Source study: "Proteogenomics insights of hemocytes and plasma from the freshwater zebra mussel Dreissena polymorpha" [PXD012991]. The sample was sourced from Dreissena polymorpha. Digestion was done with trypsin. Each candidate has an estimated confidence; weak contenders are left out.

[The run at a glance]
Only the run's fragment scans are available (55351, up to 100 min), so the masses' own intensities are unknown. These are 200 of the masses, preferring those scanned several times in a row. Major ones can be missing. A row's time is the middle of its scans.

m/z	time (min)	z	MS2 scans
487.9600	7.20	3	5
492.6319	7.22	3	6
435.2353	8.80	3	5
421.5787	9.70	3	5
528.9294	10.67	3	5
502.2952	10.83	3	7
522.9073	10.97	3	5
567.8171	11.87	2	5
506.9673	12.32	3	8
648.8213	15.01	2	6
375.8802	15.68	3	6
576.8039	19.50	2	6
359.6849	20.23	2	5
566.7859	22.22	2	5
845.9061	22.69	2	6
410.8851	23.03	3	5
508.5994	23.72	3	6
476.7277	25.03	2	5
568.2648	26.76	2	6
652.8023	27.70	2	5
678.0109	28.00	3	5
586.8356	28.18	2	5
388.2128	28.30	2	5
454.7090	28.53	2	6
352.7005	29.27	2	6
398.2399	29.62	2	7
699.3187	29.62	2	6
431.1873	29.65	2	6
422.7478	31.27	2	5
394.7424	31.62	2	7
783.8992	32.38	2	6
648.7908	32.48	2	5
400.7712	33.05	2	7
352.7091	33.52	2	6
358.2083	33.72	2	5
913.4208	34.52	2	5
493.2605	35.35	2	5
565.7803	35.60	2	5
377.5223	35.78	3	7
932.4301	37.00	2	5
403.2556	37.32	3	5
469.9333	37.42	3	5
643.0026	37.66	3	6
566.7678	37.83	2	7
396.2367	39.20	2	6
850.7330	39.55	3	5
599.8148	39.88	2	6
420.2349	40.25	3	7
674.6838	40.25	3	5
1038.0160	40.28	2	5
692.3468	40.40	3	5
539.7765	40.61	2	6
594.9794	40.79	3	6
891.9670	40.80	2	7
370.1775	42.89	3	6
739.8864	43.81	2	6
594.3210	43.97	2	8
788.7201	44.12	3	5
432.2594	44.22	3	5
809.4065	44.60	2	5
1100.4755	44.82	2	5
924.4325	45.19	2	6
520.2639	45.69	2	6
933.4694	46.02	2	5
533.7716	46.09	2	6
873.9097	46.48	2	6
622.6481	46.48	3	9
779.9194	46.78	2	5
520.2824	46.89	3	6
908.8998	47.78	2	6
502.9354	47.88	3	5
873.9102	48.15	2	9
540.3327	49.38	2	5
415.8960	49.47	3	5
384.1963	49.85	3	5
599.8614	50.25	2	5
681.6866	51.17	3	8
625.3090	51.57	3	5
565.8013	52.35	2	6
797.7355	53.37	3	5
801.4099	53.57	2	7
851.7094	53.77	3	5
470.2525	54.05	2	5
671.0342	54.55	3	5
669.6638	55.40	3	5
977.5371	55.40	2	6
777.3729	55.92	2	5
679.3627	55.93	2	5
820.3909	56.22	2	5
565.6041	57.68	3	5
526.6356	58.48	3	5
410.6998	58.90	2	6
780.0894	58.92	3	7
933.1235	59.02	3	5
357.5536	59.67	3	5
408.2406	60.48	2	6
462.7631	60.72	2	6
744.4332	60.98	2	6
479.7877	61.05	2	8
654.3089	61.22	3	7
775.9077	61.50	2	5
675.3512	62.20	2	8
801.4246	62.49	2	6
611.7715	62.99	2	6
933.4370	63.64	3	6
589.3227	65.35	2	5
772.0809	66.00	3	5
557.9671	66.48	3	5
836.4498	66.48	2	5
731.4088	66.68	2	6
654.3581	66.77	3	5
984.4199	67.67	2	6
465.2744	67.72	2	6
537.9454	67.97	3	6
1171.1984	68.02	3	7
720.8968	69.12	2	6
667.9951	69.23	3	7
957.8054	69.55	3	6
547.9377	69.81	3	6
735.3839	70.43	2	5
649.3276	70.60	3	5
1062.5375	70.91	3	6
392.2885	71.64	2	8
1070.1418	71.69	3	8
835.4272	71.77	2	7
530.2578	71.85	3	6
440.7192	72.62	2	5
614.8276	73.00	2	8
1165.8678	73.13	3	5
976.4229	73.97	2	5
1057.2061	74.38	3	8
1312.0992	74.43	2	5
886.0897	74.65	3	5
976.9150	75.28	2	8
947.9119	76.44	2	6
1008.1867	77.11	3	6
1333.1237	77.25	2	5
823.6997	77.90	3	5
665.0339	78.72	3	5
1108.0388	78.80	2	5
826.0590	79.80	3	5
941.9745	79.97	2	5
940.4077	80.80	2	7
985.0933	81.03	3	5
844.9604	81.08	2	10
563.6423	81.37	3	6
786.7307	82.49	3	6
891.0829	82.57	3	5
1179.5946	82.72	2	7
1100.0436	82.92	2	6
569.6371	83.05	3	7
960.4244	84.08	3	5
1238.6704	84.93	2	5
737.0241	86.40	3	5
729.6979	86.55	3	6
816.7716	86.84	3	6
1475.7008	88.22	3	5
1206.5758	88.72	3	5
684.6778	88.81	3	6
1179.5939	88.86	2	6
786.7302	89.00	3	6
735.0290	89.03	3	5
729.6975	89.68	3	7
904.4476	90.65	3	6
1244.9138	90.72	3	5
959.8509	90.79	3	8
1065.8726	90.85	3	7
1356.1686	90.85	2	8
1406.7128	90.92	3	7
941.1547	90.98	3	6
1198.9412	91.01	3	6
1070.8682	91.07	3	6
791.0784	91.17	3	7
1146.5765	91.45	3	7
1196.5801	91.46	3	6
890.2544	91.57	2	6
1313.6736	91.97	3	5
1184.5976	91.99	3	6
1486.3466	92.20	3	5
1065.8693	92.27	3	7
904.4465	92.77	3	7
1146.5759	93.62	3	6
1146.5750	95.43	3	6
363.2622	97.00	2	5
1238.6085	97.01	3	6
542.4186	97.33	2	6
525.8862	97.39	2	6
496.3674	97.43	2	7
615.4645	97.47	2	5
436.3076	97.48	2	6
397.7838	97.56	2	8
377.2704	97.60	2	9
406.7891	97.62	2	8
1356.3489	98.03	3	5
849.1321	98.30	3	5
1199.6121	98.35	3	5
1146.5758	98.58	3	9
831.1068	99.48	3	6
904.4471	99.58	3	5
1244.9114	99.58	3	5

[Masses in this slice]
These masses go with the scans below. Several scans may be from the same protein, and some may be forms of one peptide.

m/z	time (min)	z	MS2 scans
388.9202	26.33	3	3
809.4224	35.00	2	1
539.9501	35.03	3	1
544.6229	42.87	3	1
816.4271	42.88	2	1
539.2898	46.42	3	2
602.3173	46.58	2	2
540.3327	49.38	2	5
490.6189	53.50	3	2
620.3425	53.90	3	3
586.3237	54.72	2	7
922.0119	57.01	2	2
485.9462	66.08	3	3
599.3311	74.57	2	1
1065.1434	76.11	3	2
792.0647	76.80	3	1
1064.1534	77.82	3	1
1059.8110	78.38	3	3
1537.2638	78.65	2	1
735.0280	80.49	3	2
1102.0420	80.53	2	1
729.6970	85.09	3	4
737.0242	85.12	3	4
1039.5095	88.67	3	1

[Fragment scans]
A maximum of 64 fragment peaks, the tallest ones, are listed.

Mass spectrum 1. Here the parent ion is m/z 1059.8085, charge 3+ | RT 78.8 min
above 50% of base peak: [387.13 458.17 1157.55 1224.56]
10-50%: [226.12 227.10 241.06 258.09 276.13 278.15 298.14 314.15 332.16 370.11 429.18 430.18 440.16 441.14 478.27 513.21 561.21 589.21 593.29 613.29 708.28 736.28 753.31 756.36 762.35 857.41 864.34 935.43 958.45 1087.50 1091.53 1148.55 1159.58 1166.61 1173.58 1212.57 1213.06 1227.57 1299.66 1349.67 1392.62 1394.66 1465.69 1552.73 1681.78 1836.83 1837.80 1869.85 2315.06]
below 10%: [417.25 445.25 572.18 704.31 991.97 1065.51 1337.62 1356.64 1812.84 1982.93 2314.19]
Best hit: C[Carbamidomethyl]PEAMFQPSFLGMESAGIHETTYN[Deamidated]SIMK (prob. 99%)
Protein: Actin (DPMN_090958, A0A9D4QYS5)
Fragment assignments:
internal QP 226.12
internal PE 227.10
b2 258.09
internal FQ 276.13
y2 278.15
internal PEA 298.14
internal PSF-H2O 314.15
internal PSF 332.16
b3 387.13
internal PEAM 429.18
a4 430.18
b4-H2O 440.16
internal PSFL 445.25
b4 458.17
y4 478.27
a5 561.21
b5 589.21
y5 593.29
internal PEAMFQ 704.31
a6 708.28
b6 736.28
y6 756.36
y7 857.41
b7 864.34
y17²⁺ 935.43
y8 958.45
y18²⁺ 991.97
y19²⁺ 1065.51
y9 1087.50
y21-H2O²⁺ 1148.55
y21²⁺ 1157.55
y22-H2O²⁺ 1212.57
y22-NH3²⁺ 1213.06
y10 1224.56
y11 1337.62
y12 1394.66
y13 1465.69
y14 1552.73
y15 1681.78
y16 1812.84
y17 1869.85
y18 1982.93

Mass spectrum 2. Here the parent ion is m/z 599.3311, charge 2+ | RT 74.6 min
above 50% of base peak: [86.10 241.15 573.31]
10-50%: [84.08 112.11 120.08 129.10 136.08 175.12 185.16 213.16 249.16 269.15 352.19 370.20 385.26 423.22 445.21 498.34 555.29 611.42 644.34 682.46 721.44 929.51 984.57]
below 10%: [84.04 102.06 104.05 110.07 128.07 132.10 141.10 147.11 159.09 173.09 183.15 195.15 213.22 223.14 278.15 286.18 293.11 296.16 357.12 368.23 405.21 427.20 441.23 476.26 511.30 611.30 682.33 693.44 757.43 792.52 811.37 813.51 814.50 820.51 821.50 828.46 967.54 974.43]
Best hit: [Delta:H(2)C(2)]-EITALAPPTMK (prob. 85%)
Protein: Actin (DPMN_090958, A0A9D4QYS5)
Fragment assignments:
immonium E-H2O 84.04
immonium K-NH3 84.08
immonium L/I 86.10
immonium E 102.06
immonium M 104.05
a1 128.07
y1-H2O 129.10
y1 147.11
internal TA 173.09
a2 241.15
b2 269.15
y2 278.15
internal ITA 286.18
internal PPT 296.16
b3-H2O 352.19
b3 370.20
b4-H2O 423.22
internal PPTM 427.20
b4 441.23
y4 476.26
y5-H2O 555.29
y5 573.31
y6 644.34
y7 757.43
y8 828.46
y9 929.51

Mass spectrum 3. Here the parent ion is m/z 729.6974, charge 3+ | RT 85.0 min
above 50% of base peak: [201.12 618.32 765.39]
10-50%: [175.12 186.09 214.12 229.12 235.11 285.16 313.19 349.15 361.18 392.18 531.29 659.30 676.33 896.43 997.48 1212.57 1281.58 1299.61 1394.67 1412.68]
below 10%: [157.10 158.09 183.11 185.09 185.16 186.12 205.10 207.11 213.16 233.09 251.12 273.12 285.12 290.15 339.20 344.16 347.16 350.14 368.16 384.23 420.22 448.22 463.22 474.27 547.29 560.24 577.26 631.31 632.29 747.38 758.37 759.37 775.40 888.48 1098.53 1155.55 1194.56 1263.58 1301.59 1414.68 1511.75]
Best hit: DLYANVVLSGGTTMFSGIADR (prob. 99%)
Protein: Actin (DPMN_090958, A0A9D4QYS5)
Fragment assignments:
y1-NH3 158.09
y1 175.12
internal VL-CO 185.16
internal AN 186.09
internal NV-CO 186.12
a2 201.12
internal TM-CO 205.10
internal YA-CO 207.11
internal VL 213.16
internal NV 214.12
b2 229.12
internal TM 233.09
internal YA 235.11
y2-NH3 273.12
internal ANV 285.16
y2 290.15
internal NVV 313.19
y3-NH3 344.16
internal YAN 349.15
y3 361.18
b3 392.18
internal YANV 448.22
b4 463.22
y4 474.27
y5 531.29
b5-NH3 560.24
b5 577.26
y6 618.32
b6-NH3 659.30
b6 676.33
y7-H2O 747.38
b7-NH3 758.37
y7 765.39
b7 775.40
b8 888.48
y8 896.43
y9 997.48
y10 1098.53
y11 1155.55
y12-H2O 1194.56
y12 1212.57
y13-H2O 1281.58
y13 1299.61
y14-H2O 1394.67
y14 1412.68
y15 1511.75

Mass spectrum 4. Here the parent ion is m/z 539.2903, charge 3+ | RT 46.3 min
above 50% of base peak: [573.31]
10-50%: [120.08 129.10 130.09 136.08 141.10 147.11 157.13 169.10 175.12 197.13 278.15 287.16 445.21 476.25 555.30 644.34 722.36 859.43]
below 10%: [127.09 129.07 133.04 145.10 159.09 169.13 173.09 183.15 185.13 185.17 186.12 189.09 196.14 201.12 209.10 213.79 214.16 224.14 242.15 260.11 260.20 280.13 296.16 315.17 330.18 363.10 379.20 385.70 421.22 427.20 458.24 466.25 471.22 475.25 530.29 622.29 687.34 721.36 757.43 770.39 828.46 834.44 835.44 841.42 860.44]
Compared with scan 2, the neutral mass is about 418.20 Da heavier. Recurring here: that scan's y1, y2, y4, y5, y6, y7 and y8. Moved by the same mass: scan 2's b2 to 687.34 (b5 here), b4 to 859.43 (b7 here).
Best hit: MQK[Carbamidomethyl]EITALAPPTMK (prob. 65%); or MQKE[Carbamidomethyl]ITALAPPTMK (prob. 5%)
Positional isomers that this scan does not fully resolve.
Protein: Actin (DPMN_090958, A0A9D4QYS5), if the peptide is right
Fragment assignments for the first candidate:
y1-H2O 129.10
y1-NH3 130.09
internal AP-CO 141.10
internal TA-CO 145.10
y1 147.11
internal AL-CO 157.13
internal AP 169.10
internal TA 173.09
internal AL 185.13
b2 260.11
y2 278.15
y5²⁺ 287.16
internal K[Carbamidomethyl]E 315.17
y3 379.20
b6-H2O²⁺ 385.70
b7-H2O²⁺ 421.22
internal PPTM 427.20
y4-H2O 458.24
y4 476.25
y5-H2O 555.30
y5 573.31
y6 644.34
b5 687.34
y7 757.43
b6-H2O 770.39
y8 828.46
b7-H2O 841.42
b7 859.43

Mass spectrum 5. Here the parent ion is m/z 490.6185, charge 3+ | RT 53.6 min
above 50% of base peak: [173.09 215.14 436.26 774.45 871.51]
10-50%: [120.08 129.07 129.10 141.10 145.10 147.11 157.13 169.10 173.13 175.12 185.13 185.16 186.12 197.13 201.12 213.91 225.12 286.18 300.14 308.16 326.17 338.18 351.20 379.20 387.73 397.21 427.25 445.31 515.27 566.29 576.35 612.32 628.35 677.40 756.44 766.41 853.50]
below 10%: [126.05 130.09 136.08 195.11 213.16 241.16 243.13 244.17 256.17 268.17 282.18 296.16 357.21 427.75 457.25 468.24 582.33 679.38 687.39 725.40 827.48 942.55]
Best hit: EITALAPPTMK[Carbamidomethyl]IK (prob. 70%)
Protein: Actin (DPMN_090958, A0A9D4QYS5), if the peptide is right
Fragment assignments:
y1-H2O 129.10
y1-NH3 130.09
internal AP-CO 141.10
internal TA-CO 145.10
y1 147.11
internal AL-CO 157.13
internal AP 169.10
internal TA 173.09
internal AL 185.13
internal PP 195.11
a2 215.14
b2-H2O 225.12
b2 243.13
internal ALA 256.17
internal ITA-H2O 268.17
internal LAP 282.18
internal ITA 286.18
internal PPT 296.16
b3-H2O 326.17
y6²⁺ 387.73
b4-H2O 397.21
y7-H2O²⁺ 427.25
y7-NH3²⁺ 427.75
y7²⁺ 436.26
y3 445.31
internal PTMK[Carbamidomethyl] 515.27
y4 576.35
internal PPTMK[Carbamidomethyl] 612.32
internal PTMK[Carbamidomethyl]I 628.35
y5 677.40
internal PPTMK[Carbamidomethyl]I 725.40
y6-H2O 756.44
y6 774.45
y7-H2O 853.50
y7 871.51
y8 942.55

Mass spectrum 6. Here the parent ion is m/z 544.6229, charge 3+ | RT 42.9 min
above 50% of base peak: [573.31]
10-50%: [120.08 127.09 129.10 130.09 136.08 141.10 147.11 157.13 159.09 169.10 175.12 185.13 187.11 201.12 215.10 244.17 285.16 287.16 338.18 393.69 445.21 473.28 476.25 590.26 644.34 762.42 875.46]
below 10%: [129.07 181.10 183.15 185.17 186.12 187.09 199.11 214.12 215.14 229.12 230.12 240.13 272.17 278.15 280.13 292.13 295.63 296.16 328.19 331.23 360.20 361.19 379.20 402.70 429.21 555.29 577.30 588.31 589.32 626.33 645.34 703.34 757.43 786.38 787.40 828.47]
Compared with scan 2, the neutral mass is about 434.20 Da heavier. Shared peaks include scan 2's y1, y2, y4, y5, y6, y7 and y8. Shifted by that mass: scan 2's b2 to 703.34 (b5 here).
Best hit: M[Oxidation]QK[Carbamidomethyl]EITALAPPTMK (prob. 60%); or M[Oxidation]QKE[Carbamidomethyl]ITALAPPTMK (prob. 5%)
Positional isomers that this scan does not fully resolve.
Protein: Actin (DPMN_090958, A0A9D4QYS5), if the peptide is right
Fragment assignments for the first candidate:
y1-H2O 129.10
y1-NH3 130.09
y1 147.11
y3-H2O²⁺ 181.10
y2 278.15
y5²⁺ 287.16
b4²⁺ 295.63
internal PPT 296.16
y3-H2O 361.19
y3 379.20
b6-H2O²⁺ 393.69
b6²⁺ 402.70
b7-H2O²⁺ 429.21
y4 476.25
y5-H2O 555.29
y5 573.31
b4 590.26
y6-H2O 626.33
y6 644.34
b5 703.34
y7 757.43
b6-H2O 786.38
y8 828.47

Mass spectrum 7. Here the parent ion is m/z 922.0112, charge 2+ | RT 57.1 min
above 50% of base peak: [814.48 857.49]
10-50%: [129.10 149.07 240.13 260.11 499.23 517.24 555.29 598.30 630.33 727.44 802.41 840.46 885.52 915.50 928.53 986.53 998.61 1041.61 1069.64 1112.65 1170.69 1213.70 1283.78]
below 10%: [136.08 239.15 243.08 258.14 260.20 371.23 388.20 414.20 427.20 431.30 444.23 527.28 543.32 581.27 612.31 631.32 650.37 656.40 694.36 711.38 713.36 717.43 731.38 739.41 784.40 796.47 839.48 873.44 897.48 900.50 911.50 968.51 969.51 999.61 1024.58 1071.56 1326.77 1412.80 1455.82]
Best hit: MQKEITALAPPTMK[Carbamyl]IK (prob. 90%)
Protein: Actin (DPMN_090958, A0A9D4QYS5)
Fragment assignments:
y1-H2O 129.10
internal KE-H2O 240.13
b2-NH3 243.08
internal KE 258.14
b2 260.11
y2 260.20
internal KEI 371.23
b3 388.20
internal PPTM 427.20
y3 431.30
b4-H2O 499.23
b4 517.24
internal PPTMK[Carbamyl] 598.30
b5-H2O 612.31
b5 630.33
internal PPTMK[Carbamyl]I 711.38
b6-H2O 713.36
b6 731.38
b7-H2O 784.40
b7 802.41
y7-H2O 839.48
y7-NH3 840.46
y7 857.49
b8-H2O 897.48
y8-NH3 911.50
b8 915.50
y8 928.53
b9-H2O 968.51
b9-NH3 969.51
b9 986.53
y9-NH3 1024.58
y9 1041.61
y10 1112.65
y11 1213.70
y12 1326.77
y13 1455.82

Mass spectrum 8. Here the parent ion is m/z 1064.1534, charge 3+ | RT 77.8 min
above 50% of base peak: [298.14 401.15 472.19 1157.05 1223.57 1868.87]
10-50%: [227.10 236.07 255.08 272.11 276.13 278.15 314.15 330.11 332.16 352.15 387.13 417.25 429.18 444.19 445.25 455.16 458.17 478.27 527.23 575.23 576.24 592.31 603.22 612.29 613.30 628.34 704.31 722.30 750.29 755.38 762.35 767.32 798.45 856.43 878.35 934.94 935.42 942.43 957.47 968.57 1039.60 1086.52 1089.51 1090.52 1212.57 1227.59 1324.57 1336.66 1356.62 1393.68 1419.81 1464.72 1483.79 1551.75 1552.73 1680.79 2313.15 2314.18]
Best hit: C[Propionamide]PEAMFQPSFLGMESAGIHETTYNSIMK (prob. 75%)
Protein: Actin (DPMN_090958, A0A9D4QYS5), if the peptide is right
Fragment assignments:
internal PE 227.10
b2 272.11
internal FQ 276.13
y2 278.15
internal PEA 298.14
internal PSF-H2O 314.15
internal PSF 332.16
b3 401.15
internal PEAM 429.18
a4 444.19
b4 472.19
y4 478.27
a5 575.23
y5 592.31
b5 603.22
y10²⁺ 612.29
internal PEAMFQ 704.31
a6 722.30
b6 750.29
y6 755.38
y7 856.43
b7 878.35
y17²⁺ 934.94
y8 957.47
y9 1086.52
y21²⁺ 1157.05
y22-NH3²⁺ 1212.57
y10 1223.57
y11 1336.66
y12 1393.68
y13 1464.72
y14 1551.75
y15 1680.79
y17 1868.87

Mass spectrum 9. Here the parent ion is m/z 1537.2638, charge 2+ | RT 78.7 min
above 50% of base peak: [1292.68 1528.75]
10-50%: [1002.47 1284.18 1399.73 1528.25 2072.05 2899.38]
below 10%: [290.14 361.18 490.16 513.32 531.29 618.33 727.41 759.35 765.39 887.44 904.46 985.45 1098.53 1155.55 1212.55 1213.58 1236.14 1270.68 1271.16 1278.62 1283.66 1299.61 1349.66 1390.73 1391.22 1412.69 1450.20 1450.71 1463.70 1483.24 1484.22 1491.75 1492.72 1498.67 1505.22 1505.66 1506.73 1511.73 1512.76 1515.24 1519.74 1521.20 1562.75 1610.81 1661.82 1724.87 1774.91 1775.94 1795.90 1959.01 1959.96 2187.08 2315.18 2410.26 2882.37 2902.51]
Relative to scan 3, the neutral mass is about 886.44 Da heavier. Recurring here: scan 3's y6, y7, y10, y11, y12, y13, y14 and y15. Shifted by that mass: scan 3's b3 to 1278.62 (b10 here), b4 to 1349.66 (b11 here), b5 to 1463.70 (b12 here), b6 to 1562.75 (b13 here), b7 to 1661.82 (b14 here).
Best hit: C[Carbamidomethyl]DVDIRKDLYANVVLSGGTTMFSGIADR (prob. 99%)
Protein: Actin (DPMN_090958, A0A9D4QYS5)
Fragment assignments:
y2 290.14
y3 361.18
b4 490.16
internal DIRK 513.32
y5 531.29
y6 618.33
b6 759.35
y7 765.39
b7 887.44
b8-NH3 985.45
b8 1002.47
y10 1098.53
y11 1155.55
y12 1212.55
y23²⁺ 1236.14
b10 1278.62
y24-H2O²⁺ 1283.66
y24-NH3²⁺ 1284.18
y24²⁺ 1292.68
y13 1299.61
b11 1349.66
y26-H2O²⁺ 1390.73
y26-NH3²⁺ 1391.22
y26²⁺ 1399.73
y14 1412.69
b27²⁺ 1450.20
b27²⁺ iso1 1450.71
b12 1463.70
y15 1511.73
precursor-H2O²⁺ 1528.25
precursor-NH3²⁺ 1528.75
b13 1562.75
y16 1610.81
b14 1661.82
y17 1724.87
b15 1774.91
y18 1795.90
y20 2072.05
y21 2187.08
y22 2315.18
b27-NH3 2882.37
b27 2899.38

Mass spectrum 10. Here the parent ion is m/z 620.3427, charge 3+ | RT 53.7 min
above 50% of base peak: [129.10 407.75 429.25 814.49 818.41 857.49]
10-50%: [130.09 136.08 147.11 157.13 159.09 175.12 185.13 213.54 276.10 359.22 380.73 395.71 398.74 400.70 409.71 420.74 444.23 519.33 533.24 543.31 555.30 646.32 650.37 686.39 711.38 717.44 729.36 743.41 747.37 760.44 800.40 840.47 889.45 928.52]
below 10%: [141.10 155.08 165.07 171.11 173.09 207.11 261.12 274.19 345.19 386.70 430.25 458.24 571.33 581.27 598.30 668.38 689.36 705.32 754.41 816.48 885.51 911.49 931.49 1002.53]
Compared with scan 7, the neutral mass is about 16.00 Da heavier. Shared peaks include that scan's y7 and y8. Moved by the same mass: scan 7's b2 to 276.10, b4 to 533.24, b5 to 646.32, b6 to 747.37, b7 to 818.41.
Best hit: M[Oxidation]QKEITALAPPTMK[Carbamyl]IK (prob. 85%)
Protein: Actin (DPMN_090958, A0A9D4QYS5)
Fragment assignments:
y1-H2O 129.10
y1-NH3 130.09
y1 147.11
internal TA-H2O 155.08
internal AL-CO 157.13
internal TA 173.09
internal AL 185.13
b2 276.10
y6²⁺ 380.73
b7-H2O²⁺ 400.70
b7²⁺ 409.71
y7-NH3²⁺ 420.74
y7²⁺ 429.25
b4 533.24
y15³⁺ 571.33
internal PPTMK[Carbamyl] 598.30
b5 646.32
internal PPTMK[Carbamyl]I 711.38
b6-H2O 729.36
y6-NH3 743.41
b6 747.37
b7-CH4SO 754.41
y6 760.44
b7-H2O 800.40
b7 818.41
y7-NH3 840.47
y7 857.49
y8-NH3 911.49
y8 928.52
b8 931.49
b9 1002.53

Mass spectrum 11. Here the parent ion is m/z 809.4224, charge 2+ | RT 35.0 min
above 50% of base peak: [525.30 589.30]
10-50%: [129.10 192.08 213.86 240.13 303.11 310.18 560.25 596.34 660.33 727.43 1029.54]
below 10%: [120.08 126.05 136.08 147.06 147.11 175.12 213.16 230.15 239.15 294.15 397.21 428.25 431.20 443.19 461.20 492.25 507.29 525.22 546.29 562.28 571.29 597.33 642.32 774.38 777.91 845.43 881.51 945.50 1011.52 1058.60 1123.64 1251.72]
Best hit: [Carbamyl]-MQKEITALAPPTM[Oxidation]K (prob. 85%)
Protein: Actin (DPMN_090958, A0A9D4QYS5)
Fragment assignments:
y1-H2O 129.10
a1 147.06
y1 147.11
y2-CH4SO 230.15
y2 294.15
b2 303.11
y4-CH4SO 428.25
b3 431.20
internal PPTM[Oxidation] 443.19
y4 492.25
y5-CH4SO 525.30
b4 560.25
y5-H2O 571.29
y5 589.30
y6-CH4SO 596.34
y6-H2O 642.32
y6 660.33
b6 774.38
b7 845.43
y9-CH4SO 881.51
y9 945.50
b9-H2O 1011.52
b9 1029.54
y10 1058.60
y11-CH4SO 1123.64
y12-CH4SO 1251.72

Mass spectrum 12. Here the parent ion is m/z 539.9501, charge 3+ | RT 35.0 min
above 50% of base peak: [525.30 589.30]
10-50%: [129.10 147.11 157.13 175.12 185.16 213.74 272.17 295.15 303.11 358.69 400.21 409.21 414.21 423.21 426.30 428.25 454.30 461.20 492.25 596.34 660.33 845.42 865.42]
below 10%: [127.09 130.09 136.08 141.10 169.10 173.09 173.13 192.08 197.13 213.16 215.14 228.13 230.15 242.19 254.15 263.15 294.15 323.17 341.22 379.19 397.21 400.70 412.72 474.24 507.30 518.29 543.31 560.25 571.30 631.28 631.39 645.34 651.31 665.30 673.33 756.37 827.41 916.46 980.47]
The same neutral mass as scan 11, in a different charge state and at about the same time. Shared peaks include scan 11's b2, b4, b7, y1, y2, y4, y5 and y6.
Best hit: [Carbamyl]-MQKEITALAPPTM[Oxidation]K (prob. 85%)
Protein: Actin (DPMN_090958, A0A9D4QYS5)
Fragment assignments:
y1-H2O 129.10
y1-NH3 130.09
y1 147.11
y2-CH4SO 230.15
y5-CH4SO²⁺ 263.15
y2 294.15
y5²⁺ 295.15
b2 303.11
b7-H2O²⁺ 414.21
b7²⁺ 423.21
y4-CH4SO 428.25
y4-H2O 474.24
y4 492.25
y5-CH4SO 525.30
b4 560.25
y5-H2O 571.30
y5 589.30
y6-CH4SO 596.34
a5 645.34
y6 660.33
b5 673.33
b6-H2O 756.37
b7-H2O 827.41
b7 845.42

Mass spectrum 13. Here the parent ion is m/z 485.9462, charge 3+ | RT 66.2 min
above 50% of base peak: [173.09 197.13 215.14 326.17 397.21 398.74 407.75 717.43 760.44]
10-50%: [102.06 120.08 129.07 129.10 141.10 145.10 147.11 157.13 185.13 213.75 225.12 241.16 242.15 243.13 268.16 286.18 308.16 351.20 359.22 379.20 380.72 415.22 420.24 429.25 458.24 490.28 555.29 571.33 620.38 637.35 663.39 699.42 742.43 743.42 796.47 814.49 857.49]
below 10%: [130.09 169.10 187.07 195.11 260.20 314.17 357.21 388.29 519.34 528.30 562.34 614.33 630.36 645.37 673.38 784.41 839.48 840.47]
Compared with scan 7, the neutral mass is about 387.19 Da lighter. Shared peaks include that scan's y2 and y7. Moved by the same mass: scan 7's b5 to 243.13 (b2 here), b7 to 415.22 (b4 here), b8 to 528.30 (b5 here).
Best hit: EITALAPPTMK[Carbamyl]IK (prob. 85%)
Protein: Actin (DPMN_090958, A0A9D4QYS5)
Fragment assignments:
a1 102.06
y1-H2O 129.10
y1-NH3 130.09
y1 147.11
a2 215.14
b2-H2O 225.12
b2 243.13
y2 260.20
internal ITA-H2O 268.16
internal ITA 286.18
b3-H2O 326.17
internal TALA 357.21
y6²⁺ 380.72
b4-H2O 397.21
b4 415.22
y7-H2O²⁺ 420.24
y7²⁺ 429.25
b5 528.30
y4 562.34
y5-H2O 645.37
y5 663.39
y6-H2O 742.43
y6-NH3 743.42
y6 760.44
y7-H2O 839.48
y7-NH3 840.47
y7 857.49

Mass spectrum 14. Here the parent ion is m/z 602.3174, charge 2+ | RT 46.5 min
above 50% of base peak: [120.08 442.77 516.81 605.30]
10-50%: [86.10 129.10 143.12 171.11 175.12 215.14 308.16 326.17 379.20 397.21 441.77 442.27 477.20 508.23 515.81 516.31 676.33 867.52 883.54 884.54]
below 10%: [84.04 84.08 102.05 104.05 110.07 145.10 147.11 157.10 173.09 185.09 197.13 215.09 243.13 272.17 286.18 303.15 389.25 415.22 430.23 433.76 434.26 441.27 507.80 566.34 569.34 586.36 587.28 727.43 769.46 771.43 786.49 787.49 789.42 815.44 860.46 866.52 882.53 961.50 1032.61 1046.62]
Relative to scan 13, this peptide measures about 252.20 Da lighter. The peaks in common include scan 13's b2, b4 and y1. Shifted by that mass, divided by the ion's charge: scan 13's y7 to 605.30 (y5 here), y7²⁺ to 303.15 (y5²⁺ here).
Best hit: EITALAPPTM[Dioxidation]K (prob. 85%)
Protein: Actin (DPMN_090958, A0A9D4QYS5)
Fragment assignments:
immonium E-H2O 84.04
immonium K-NH3 84.08
immonium L/I 86.10
a1 102.05
immonium M 104.05
y1-H2O 129.10
y1 147.11
a2 215.14
b2 243.13
internal ITA 286.18
y5²⁺ 303.15
b3-H2O 326.17
b4-H2O 397.21
b4 415.22
y5-H2O 587.28
y5 605.30
y6 676.33
y7 789.42
y8 860.46
y9 961.50

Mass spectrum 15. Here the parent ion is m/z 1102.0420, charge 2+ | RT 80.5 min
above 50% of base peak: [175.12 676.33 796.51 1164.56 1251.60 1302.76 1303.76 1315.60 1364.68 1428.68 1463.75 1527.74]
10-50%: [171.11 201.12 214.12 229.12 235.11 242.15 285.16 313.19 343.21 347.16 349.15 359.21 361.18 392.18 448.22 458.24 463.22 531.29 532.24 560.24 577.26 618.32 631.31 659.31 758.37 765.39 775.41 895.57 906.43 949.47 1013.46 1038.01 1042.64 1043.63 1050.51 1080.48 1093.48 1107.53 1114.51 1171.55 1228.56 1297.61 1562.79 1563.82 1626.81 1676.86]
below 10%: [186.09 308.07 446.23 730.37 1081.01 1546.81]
Against scan 3, this peptide measures about 16.00 Da heavier. Recurring here: scan 3's b5, b6, b7, y1, y3, y5, y6 and y7. Shifted by that mass: scan 3's y9 to 1013.46, y10 to 1114.51, y11 to 1171.55, y12 to 1228.56, y13 to 1315.60.
Best hit: DLYANVVLSGGTTM[Oxidation]FSGIADR (prob. 99%)
Protein: Actin (DPMN_090958, A0A9D4QYS5)
Fragment assignments:
internal GI 171.11
y1 175.12
internal AN 186.09
a2 201.12
internal NV 214.12
b2 229.12
internal YA 235.11
internal GIA 242.15
internal ANV 285.16
internal NVV 313.19
internal YAN 349.15
y3 361.18
b3 392.18
internal YANV 448.22
b4 463.22
y5 531.29
b5-NH3 560.24
b5 577.26
y6 618.32
b6-NH3 659.31
b6 676.33
b7-NH3 758.37
y7 765.39
b7 775.41
y9-CH4SO 949.47
y9 1013.46
y10 1114.51
y12-CH4SO 1164.56
y11 1171.55
y12 1228.56
y13-CH4SO 1251.60
y13 1315.60
y14-CH4SO 1364.68
y14 1428.68
y15-CH4SO 1463.75
y15 1527.74
y16 1626.81
y17-CH4SO 1676.86

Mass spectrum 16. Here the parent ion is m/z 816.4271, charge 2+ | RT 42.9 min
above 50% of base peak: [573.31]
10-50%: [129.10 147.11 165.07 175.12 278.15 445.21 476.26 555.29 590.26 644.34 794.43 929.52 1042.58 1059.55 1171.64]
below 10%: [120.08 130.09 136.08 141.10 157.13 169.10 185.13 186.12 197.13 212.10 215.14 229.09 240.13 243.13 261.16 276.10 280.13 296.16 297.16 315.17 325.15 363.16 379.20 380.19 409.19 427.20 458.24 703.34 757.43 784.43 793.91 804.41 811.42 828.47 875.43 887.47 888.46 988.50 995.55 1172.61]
Relative to scan 2, the neutral mass is about 434.19 Da heavier. Shared peaks include scan 2's y1, y2, y4, y5, y6, y7, y8 and y9. Moved by the same mass: scan 2's b2 to 703.34 (b5 here), b4 to 875.43 (b7 here).
Best hit: M[Oxidation]QK[Carbamidomethyl]EITALAPPTMK (prob. 75%)
Protein: Actin (DPMN_090958, A0A9D4QYS5), if the peptide is right
Fragment assignments:
y1-H2O 129.10
y1-NH3 130.09
internal AP-CO 141.10
y1 147.11
internal AL-CO 157.13
internal AP 169.10
internal AL 185.13
internal IT-H2O 197.13
b2-CH4SO 212.10
internal IT 215.14
internal EI 243.13
b2 276.10
y2 278.15
internal PPT 296.16
internal K[Carbamidomethyl]E 315.17
y3 379.20
internal PPTM 427.20
y4-H2O 458.24
y4 476.26
y5-H2O 555.29
y5 573.31
b4 590.26
y6 644.34
b5 703.34
y7 757.43
precursor-CH4SO²⁺ 784.43
y8 828.47
b7 875.43
y9 929.52
b8 988.50
b9-CH4SO 995.55
y10 1042.58
b9 1059.55
y11 1171.64

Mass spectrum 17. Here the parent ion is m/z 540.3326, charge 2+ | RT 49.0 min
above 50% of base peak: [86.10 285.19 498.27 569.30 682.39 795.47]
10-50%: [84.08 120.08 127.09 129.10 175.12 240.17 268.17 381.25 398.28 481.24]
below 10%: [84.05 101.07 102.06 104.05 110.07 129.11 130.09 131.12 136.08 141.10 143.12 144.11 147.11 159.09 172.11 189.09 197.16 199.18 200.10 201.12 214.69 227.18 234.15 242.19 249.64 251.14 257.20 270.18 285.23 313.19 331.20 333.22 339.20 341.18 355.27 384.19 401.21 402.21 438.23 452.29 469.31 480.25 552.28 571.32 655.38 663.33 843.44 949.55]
Best hit: IK[Carbamyl]IIAPPER (prob. 90%)
Protein: Actin (DPMN_090958, A0A9D4QYS5)
Fragment assignments:
immonium E-H2O 84.05
immonium L/I 86.10
immonium E 102.06
immonium R 129.11
y1 175.12
internal II-CO 199.18
internal II 227.18
y4²⁺ 249.64
a2 257.20
b2-NH3 268.17
b2 285.19
b3-NH3 381.25
y3-NH3 384.19
b3 398.28
y3 401.21
internal K[Carbamyl]IIA 469.31
y4-H2O 480.25
y4-NH3 481.24
y4 498.27
y5-NH3 552.28
y5 569.30
y6 682.39
y7 795.47
y8-NH3 949.55

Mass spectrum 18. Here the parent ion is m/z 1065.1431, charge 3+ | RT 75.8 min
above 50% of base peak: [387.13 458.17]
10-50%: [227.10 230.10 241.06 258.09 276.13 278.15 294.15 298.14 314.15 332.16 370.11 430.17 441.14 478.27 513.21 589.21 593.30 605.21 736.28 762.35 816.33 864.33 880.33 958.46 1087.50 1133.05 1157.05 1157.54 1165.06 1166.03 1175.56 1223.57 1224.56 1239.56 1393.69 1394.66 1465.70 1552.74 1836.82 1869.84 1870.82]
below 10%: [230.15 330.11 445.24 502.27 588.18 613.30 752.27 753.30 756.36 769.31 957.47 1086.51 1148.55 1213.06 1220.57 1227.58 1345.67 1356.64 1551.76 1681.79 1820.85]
Compared with scan 1, this peptide measures about 16.00 Da heavier. Recurring here: that scan's y9, y10, y12, y13, y14, y15, y17 and y21²⁺. Shifted by that mass: that scan's b5 to 605.21, b6 to 752.27, b7 to 880.33.
Best hit: C[Carbamidomethyl]PEAM[Oxidation]FQPSFLGMESAGIHETTYN[Deamidated]SIMK (prob. 99%)
Protein: Actin (DPMN_090958, A0A9D4QYS5)
Fragment assignments:
internal PE 227.10
a2 230.10
b2 258.09
internal FQ 276.13
y2 278.15
internal PEA 298.14
internal PSF-H2O 314.15
internal PSF 332.16
b3 387.13
a4 430.17
internal PSFL 445.24
b4 458.17
y4 478.27
y5 593.30
b5 605.21
b6 752.27
y6 756.36
b7-CH4SO 816.33
b7 880.33
y8 958.46
y9 1087.50
y21-H2O²⁺ 1148.55
y21²⁺ 1157.54
y22-NH3²⁺ 1213.06
y10 1224.56
y12 1394.66
y13 1465.70
y14 1552.74
y15 1681.79
y17 1869.84

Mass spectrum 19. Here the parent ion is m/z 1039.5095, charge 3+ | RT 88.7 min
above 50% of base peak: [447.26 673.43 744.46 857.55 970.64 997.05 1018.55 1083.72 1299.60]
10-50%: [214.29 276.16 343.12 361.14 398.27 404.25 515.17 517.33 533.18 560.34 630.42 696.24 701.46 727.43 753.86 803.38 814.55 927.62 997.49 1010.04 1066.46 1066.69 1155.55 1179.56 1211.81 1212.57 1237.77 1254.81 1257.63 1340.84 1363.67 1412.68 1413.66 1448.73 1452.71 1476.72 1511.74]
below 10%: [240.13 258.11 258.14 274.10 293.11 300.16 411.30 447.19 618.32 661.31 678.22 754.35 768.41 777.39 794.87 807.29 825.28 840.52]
Best hit: none found

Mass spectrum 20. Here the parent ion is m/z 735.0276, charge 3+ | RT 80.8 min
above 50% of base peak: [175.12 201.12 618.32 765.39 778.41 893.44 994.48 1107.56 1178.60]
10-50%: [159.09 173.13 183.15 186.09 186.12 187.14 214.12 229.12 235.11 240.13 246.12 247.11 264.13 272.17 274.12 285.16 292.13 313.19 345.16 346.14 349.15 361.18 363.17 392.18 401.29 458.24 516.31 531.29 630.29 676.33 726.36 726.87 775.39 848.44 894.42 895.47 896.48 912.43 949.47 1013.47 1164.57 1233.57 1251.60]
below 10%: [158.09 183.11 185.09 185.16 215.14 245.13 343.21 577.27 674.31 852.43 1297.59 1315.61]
Same neutral mass as scan 15, in a different charge state and at about the same time. The peaks in common include scan 15's b3, b6, y1, y3, y5, y6, y7 and y9.
Best hit: DLYANVVLSGGTTM[Oxidation]FSGIADR (prob. 99%)
Protein: Actin (DPMN_090958, A0A9D4QYS5)
Fragment assignments:
y1-NH3 158.09
y1 175.12
a2 201.12
b2 229.12
internal FSG-H2O 274.12
internal ANV 285.16
internal FSG 292.13
internal NVV 313.19
internal YAN 349.15
y3 361.18
b3 392.18
y5 531.29
y6 618.32
b6 676.33
y7 765.39
y8 912.43
y9 1013.47
y12-CH4SO 1164.57
y13-CH4SO 1251.60
y13-H2O 1297.59

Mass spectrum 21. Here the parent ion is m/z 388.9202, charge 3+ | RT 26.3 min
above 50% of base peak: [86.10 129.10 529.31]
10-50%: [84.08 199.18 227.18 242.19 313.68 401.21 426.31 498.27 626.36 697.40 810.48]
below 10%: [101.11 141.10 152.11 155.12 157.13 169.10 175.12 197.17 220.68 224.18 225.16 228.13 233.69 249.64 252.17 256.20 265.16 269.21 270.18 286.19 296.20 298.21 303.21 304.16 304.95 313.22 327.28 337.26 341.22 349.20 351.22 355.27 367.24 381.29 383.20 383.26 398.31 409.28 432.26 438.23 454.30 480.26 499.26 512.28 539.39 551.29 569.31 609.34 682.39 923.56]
Best hit: IKIIAPPERK (prob. 99%)
Protein: Actin (DPMN_090958, A0A9D4QYS5)
Fragment assignments:
immonium K-NH3 84.08
immonium L/I 86.10
immonium K 101.11
y1-H2O 129.10
internal AP-CO 141.10
y2²⁺ 152.11
internal AP 169.10
internal II-CO 199.18
b2-H2O 224.18
b2-NH3 225.16
internal II 227.18
b2 242.19
y4²⁺ 265.16
y2-NH3 286.19
internal IIA 298.21
y2 303.21
y5²⁺ 313.68
a3 327.28
b3-H2O 337.26
y6²⁺ 349.20
y9³⁺ 351.22
b3 355.27
internal PER 383.20
internal KIIA 426.31
y3 432.26
internal PPER 480.26
y4-NH3 512.28
y4 529.31
b5 539.39
y5-NH3 609.34
y5 626.36
y6 697.40
y7 810.48
y8 923.56

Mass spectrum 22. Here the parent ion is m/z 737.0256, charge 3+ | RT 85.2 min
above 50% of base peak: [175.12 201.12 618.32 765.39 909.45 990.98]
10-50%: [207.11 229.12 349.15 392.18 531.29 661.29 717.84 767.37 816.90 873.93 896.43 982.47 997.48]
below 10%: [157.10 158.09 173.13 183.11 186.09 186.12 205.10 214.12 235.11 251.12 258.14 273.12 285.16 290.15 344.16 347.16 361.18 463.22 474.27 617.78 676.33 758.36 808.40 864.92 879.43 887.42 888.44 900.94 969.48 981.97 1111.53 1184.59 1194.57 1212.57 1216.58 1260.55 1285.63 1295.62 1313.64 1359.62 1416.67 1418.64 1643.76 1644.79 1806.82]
Best hit: unidentified

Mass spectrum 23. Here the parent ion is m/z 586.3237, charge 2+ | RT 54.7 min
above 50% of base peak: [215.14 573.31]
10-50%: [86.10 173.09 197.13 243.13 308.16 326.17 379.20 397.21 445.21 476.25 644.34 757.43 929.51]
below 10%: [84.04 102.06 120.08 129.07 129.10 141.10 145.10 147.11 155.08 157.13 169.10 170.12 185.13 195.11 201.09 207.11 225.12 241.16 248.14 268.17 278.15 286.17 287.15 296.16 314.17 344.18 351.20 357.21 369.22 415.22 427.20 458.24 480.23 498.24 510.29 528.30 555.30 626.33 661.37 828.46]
Relative to scan 2, this peptide measures about 26.01 Da lighter. The peaks in common include scan 2's y1, y2, y4, y5, y6, y7, y8 and y9. Shifted by that mass: that scan's b2 to 243.13, b3 to 344.18, b4 to 415.22.
Best hit: EITALAPPTMK (prob. 99%)
Protein: Actin (DPMN_090958, A0A9D4QYS5)
Fragment assignments:
immonium E-H2O 84.04
immonium L/I 86.10
a1 102.06
y1-H2O 129.10
internal AP-CO 141.10
internal TA-CO 145.10
y1 147.11
internal TA-H2O 155.08
internal AL-CO 157.13
internal AP 169.10
internal TA 173.09
internal AL 185.13
internal PP 195.11
a2 215.14
b2-H2O 225.12
b2 243.13
internal ITA-H2O 268.17
y2 278.15
internal ITA 286.17
y5²⁺ 287.15
internal PPT 296.16
b3-H2O 326.17
b3 344.18
internal TALA 357.21
y3 379.20
b4-H2O 397.21
b4 415.22
internal PPTM 427.20
y4-H2O 458.24
y4 476.25
b5-H2O 510.29
b5 528.30
y5-H2O 555.30
y5 573.31
y6-H2O 626.33
y6 644.34
y7 757.43
y8 828.46
y9 929.51

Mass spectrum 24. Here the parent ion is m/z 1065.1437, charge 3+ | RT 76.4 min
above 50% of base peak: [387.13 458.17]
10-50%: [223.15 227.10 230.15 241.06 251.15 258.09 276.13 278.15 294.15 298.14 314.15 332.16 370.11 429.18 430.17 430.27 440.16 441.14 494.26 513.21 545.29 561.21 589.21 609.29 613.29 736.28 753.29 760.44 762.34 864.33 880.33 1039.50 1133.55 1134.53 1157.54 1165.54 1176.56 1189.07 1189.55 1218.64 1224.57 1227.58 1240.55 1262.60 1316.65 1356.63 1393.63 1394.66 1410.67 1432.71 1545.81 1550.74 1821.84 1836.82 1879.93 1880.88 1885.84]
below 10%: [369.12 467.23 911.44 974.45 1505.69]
The same precursor as scan 18. A modification may sit on another residue here, which would move the fragments between the two sites. The peaks in common include that scan's b2, b3 and b4.
Best hit: C[Carbamidomethyl]PEAMFQPSFLGMESAGIHETTYN[Deamidated]SIM[Oxidation]K (prob. 90%)
Protein: Actin (DPMN_090958, A0A9D4QYS5)
Fragment assignments:
y2-CH4SO 230.15
b2 258.09
y2 294.15
internal PEA 298.14
internal PSF-H2O 314.15
internal PSF 332.16
b3-H2O 369.12
b3 387.13
internal PEAM 429.18
a4 430.17
y4-CH4SO 430.27
b4-H2O 440.16
b4 458.17
y4 494.26
y5-CH4SO 545.29
a5 561.21
b5 589.21
y5 609.29
b6 736.28
b7 864.33
y8 974.45
y9-CH4SO 1039.50
y21²⁺ 1165.54
y10-CH4SO 1176.56
y10 1240.55
y12-NH3 1393.63
y12 1410.67
y17-CH4SO 1821.84
y17 1885.84

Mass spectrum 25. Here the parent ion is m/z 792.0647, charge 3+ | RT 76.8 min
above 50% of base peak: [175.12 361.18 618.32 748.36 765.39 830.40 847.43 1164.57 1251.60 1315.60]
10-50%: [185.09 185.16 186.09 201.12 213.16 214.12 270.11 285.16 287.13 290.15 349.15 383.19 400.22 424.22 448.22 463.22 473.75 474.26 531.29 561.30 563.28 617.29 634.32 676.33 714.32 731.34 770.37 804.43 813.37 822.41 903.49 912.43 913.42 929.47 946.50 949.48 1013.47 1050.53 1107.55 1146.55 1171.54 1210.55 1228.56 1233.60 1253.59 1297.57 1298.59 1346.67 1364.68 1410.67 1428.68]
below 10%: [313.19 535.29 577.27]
Best hit: [Carbamyl]-KDLYANVVLSGGTTM[Oxidation]FSGIADR (prob. 50%); or K[Carbamyl]DLYANVVLSGGTTM[Oxidation]FSGIADR (prob. 40%)
Positional isomers that this scan does not fully resolve.
Protein: Actin (DPMN_090958, A0A9D4QYS5)
Fragment assignments for the first candidate:
y1 175.12
internal VL-CO 185.16
internal AN 186.09
internal LS 201.12
internal VL 213.16
internal NV 214.12
b2-NH3 270.11
internal ANV 285.16
b2 287.13
y2 290.15
internal NVV 313.19
internal YAN 349.15
y3 361.18
y7²⁺ 383.19
b3 400.22
b7²⁺ 424.22
internal YANV 448.22
internal DLYA 463.22
b8²⁺ 473.75
y4 474.26
y5 531.29
a4 535.29
b4 563.28
y11-H2O²⁺ 577.27
b5-NH3 617.29
y6 618.32
b5 634.32
b6-NH3 731.34
b6 748.36
y7 765.39
b7-NH3 830.40
b7 847.43
y8 912.43
b8-NH3 929.47
b8 946.50
y9-CH4SO 949.48
y9 1013.47
y10-CH4SO 1050.53
y11-CH4SO 1107.55
y12-CH4SO 1164.57
y11 1171.54
y12-H2O 1210.55
y12 1228.56
y13-CH4SO 1251.60
y13 1315.60
y14-CH4SO 1364.68
y14-H2O 1410.67
y14 1428.68

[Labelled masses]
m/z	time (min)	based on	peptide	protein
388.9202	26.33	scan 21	IKIIAPPERK	Actin (A0A9D4QYS5)
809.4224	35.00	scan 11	[Carbamyl]-MQKEITALAPPTM[Oxidation]K	Actin (A0A9D4QYS5)
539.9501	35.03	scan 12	[Carbamyl]-MQKEITALAPPTM[Oxidation]K	Actin (A0A9D4QYS5)
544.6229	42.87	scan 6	M[Oxidation]QK[Carbamidomethyl]EITALAPPTMK (uncertain)	Actin (A0A9D4QYS5), if the peptide is right
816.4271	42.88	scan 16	M[Oxidation]QK[Carbamidomethyl]EITALAPPTMK (uncertain)	Actin (A0A9D4QYS5), if the peptide is right
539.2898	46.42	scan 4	MQK[Carbamidomethyl]EITALAPPTMK (uncertain)	Actin (A0A9D4QYS5), if the peptide is right
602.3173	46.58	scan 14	EITALAPPTM[Dioxidation]K	Actin (A0A9D4QYS5)
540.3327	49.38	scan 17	IK[Carbamyl]IIAPPER	Actin (A0A9D4QYS5)
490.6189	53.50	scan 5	EITALAPPTMK[Carbamidomethyl]IK (uncertain)	Actin (A0A9D4QYS5), if the peptide is right
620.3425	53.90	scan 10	M[Oxidation]QKEITALAPPTMK[Carbamyl]IK	Actin (A0A9D4QYS5)
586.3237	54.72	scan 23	EITALAPPTMK	Actin (A0A9D4QYS5)
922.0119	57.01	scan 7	MQKEITALAPPTMK[Carbamyl]IK	Actin (A0A9D4QYS5)
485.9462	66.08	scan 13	EITALAPPTMK[Carbamyl]IK	Actin (A0A9D4QYS5)
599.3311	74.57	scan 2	[Delta:H(2)C(2)]-EITALAPPTMK	Actin (A0A9D4QYS5)
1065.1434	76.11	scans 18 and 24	C[Carbamidomethyl]PEAM[Oxidation]FQPSFLGMESAGIHETTYN[Deamidated]SIMK	Actin (A0A9D4QYS5)
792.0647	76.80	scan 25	[Carbamyl]-KDLYANVVLSGGTTM[Oxidation]FSGIADR (site uncertain)	Actin (A0A9D4QYS5)
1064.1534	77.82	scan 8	C[Propionamide]PEAMFQPSFLGMESAGIHETTYNSIMK (uncertain)	Actin (A0A9D4QYS5), if the peptide is right
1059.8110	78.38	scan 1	C[Carbamidomethyl]PEAMFQPSFLGMESAGIHETTYN[Deamidated]SIMK	Actin (A0A9D4QYS5)
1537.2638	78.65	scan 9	C[Carbamidomethyl]DVDIRKDLYANVVLSGGTTMFSGIADR	Actin (A0A9D4QYS5)
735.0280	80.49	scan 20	DLYANVVLSGGTTM[Oxidation]FSGIADR	Actin (A0A9D4QYS5)
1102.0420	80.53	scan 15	DLYANVVLSGGTTM[Oxidation]FSGIADR	Actin (A0A9D4QYS5)
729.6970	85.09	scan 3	DLYANVVLSGGTTMFSGIADR	Actin (A0A9D4QYS5)
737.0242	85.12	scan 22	unlabelled	-
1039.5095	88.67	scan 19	unlabelled	-

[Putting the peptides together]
- Scans 1, 2, 3, 7, 9, 10, 11, 12, 13, 14, 15, 17, 18, 20, 21, 23, 24 and 25: 10 peptides of Actin (DPMN_090958, A0A9D4QYS5). These scans cover residues 258-337 of its 376 residues. Scans 4, 5, 6, 8 and 16 may belong here too.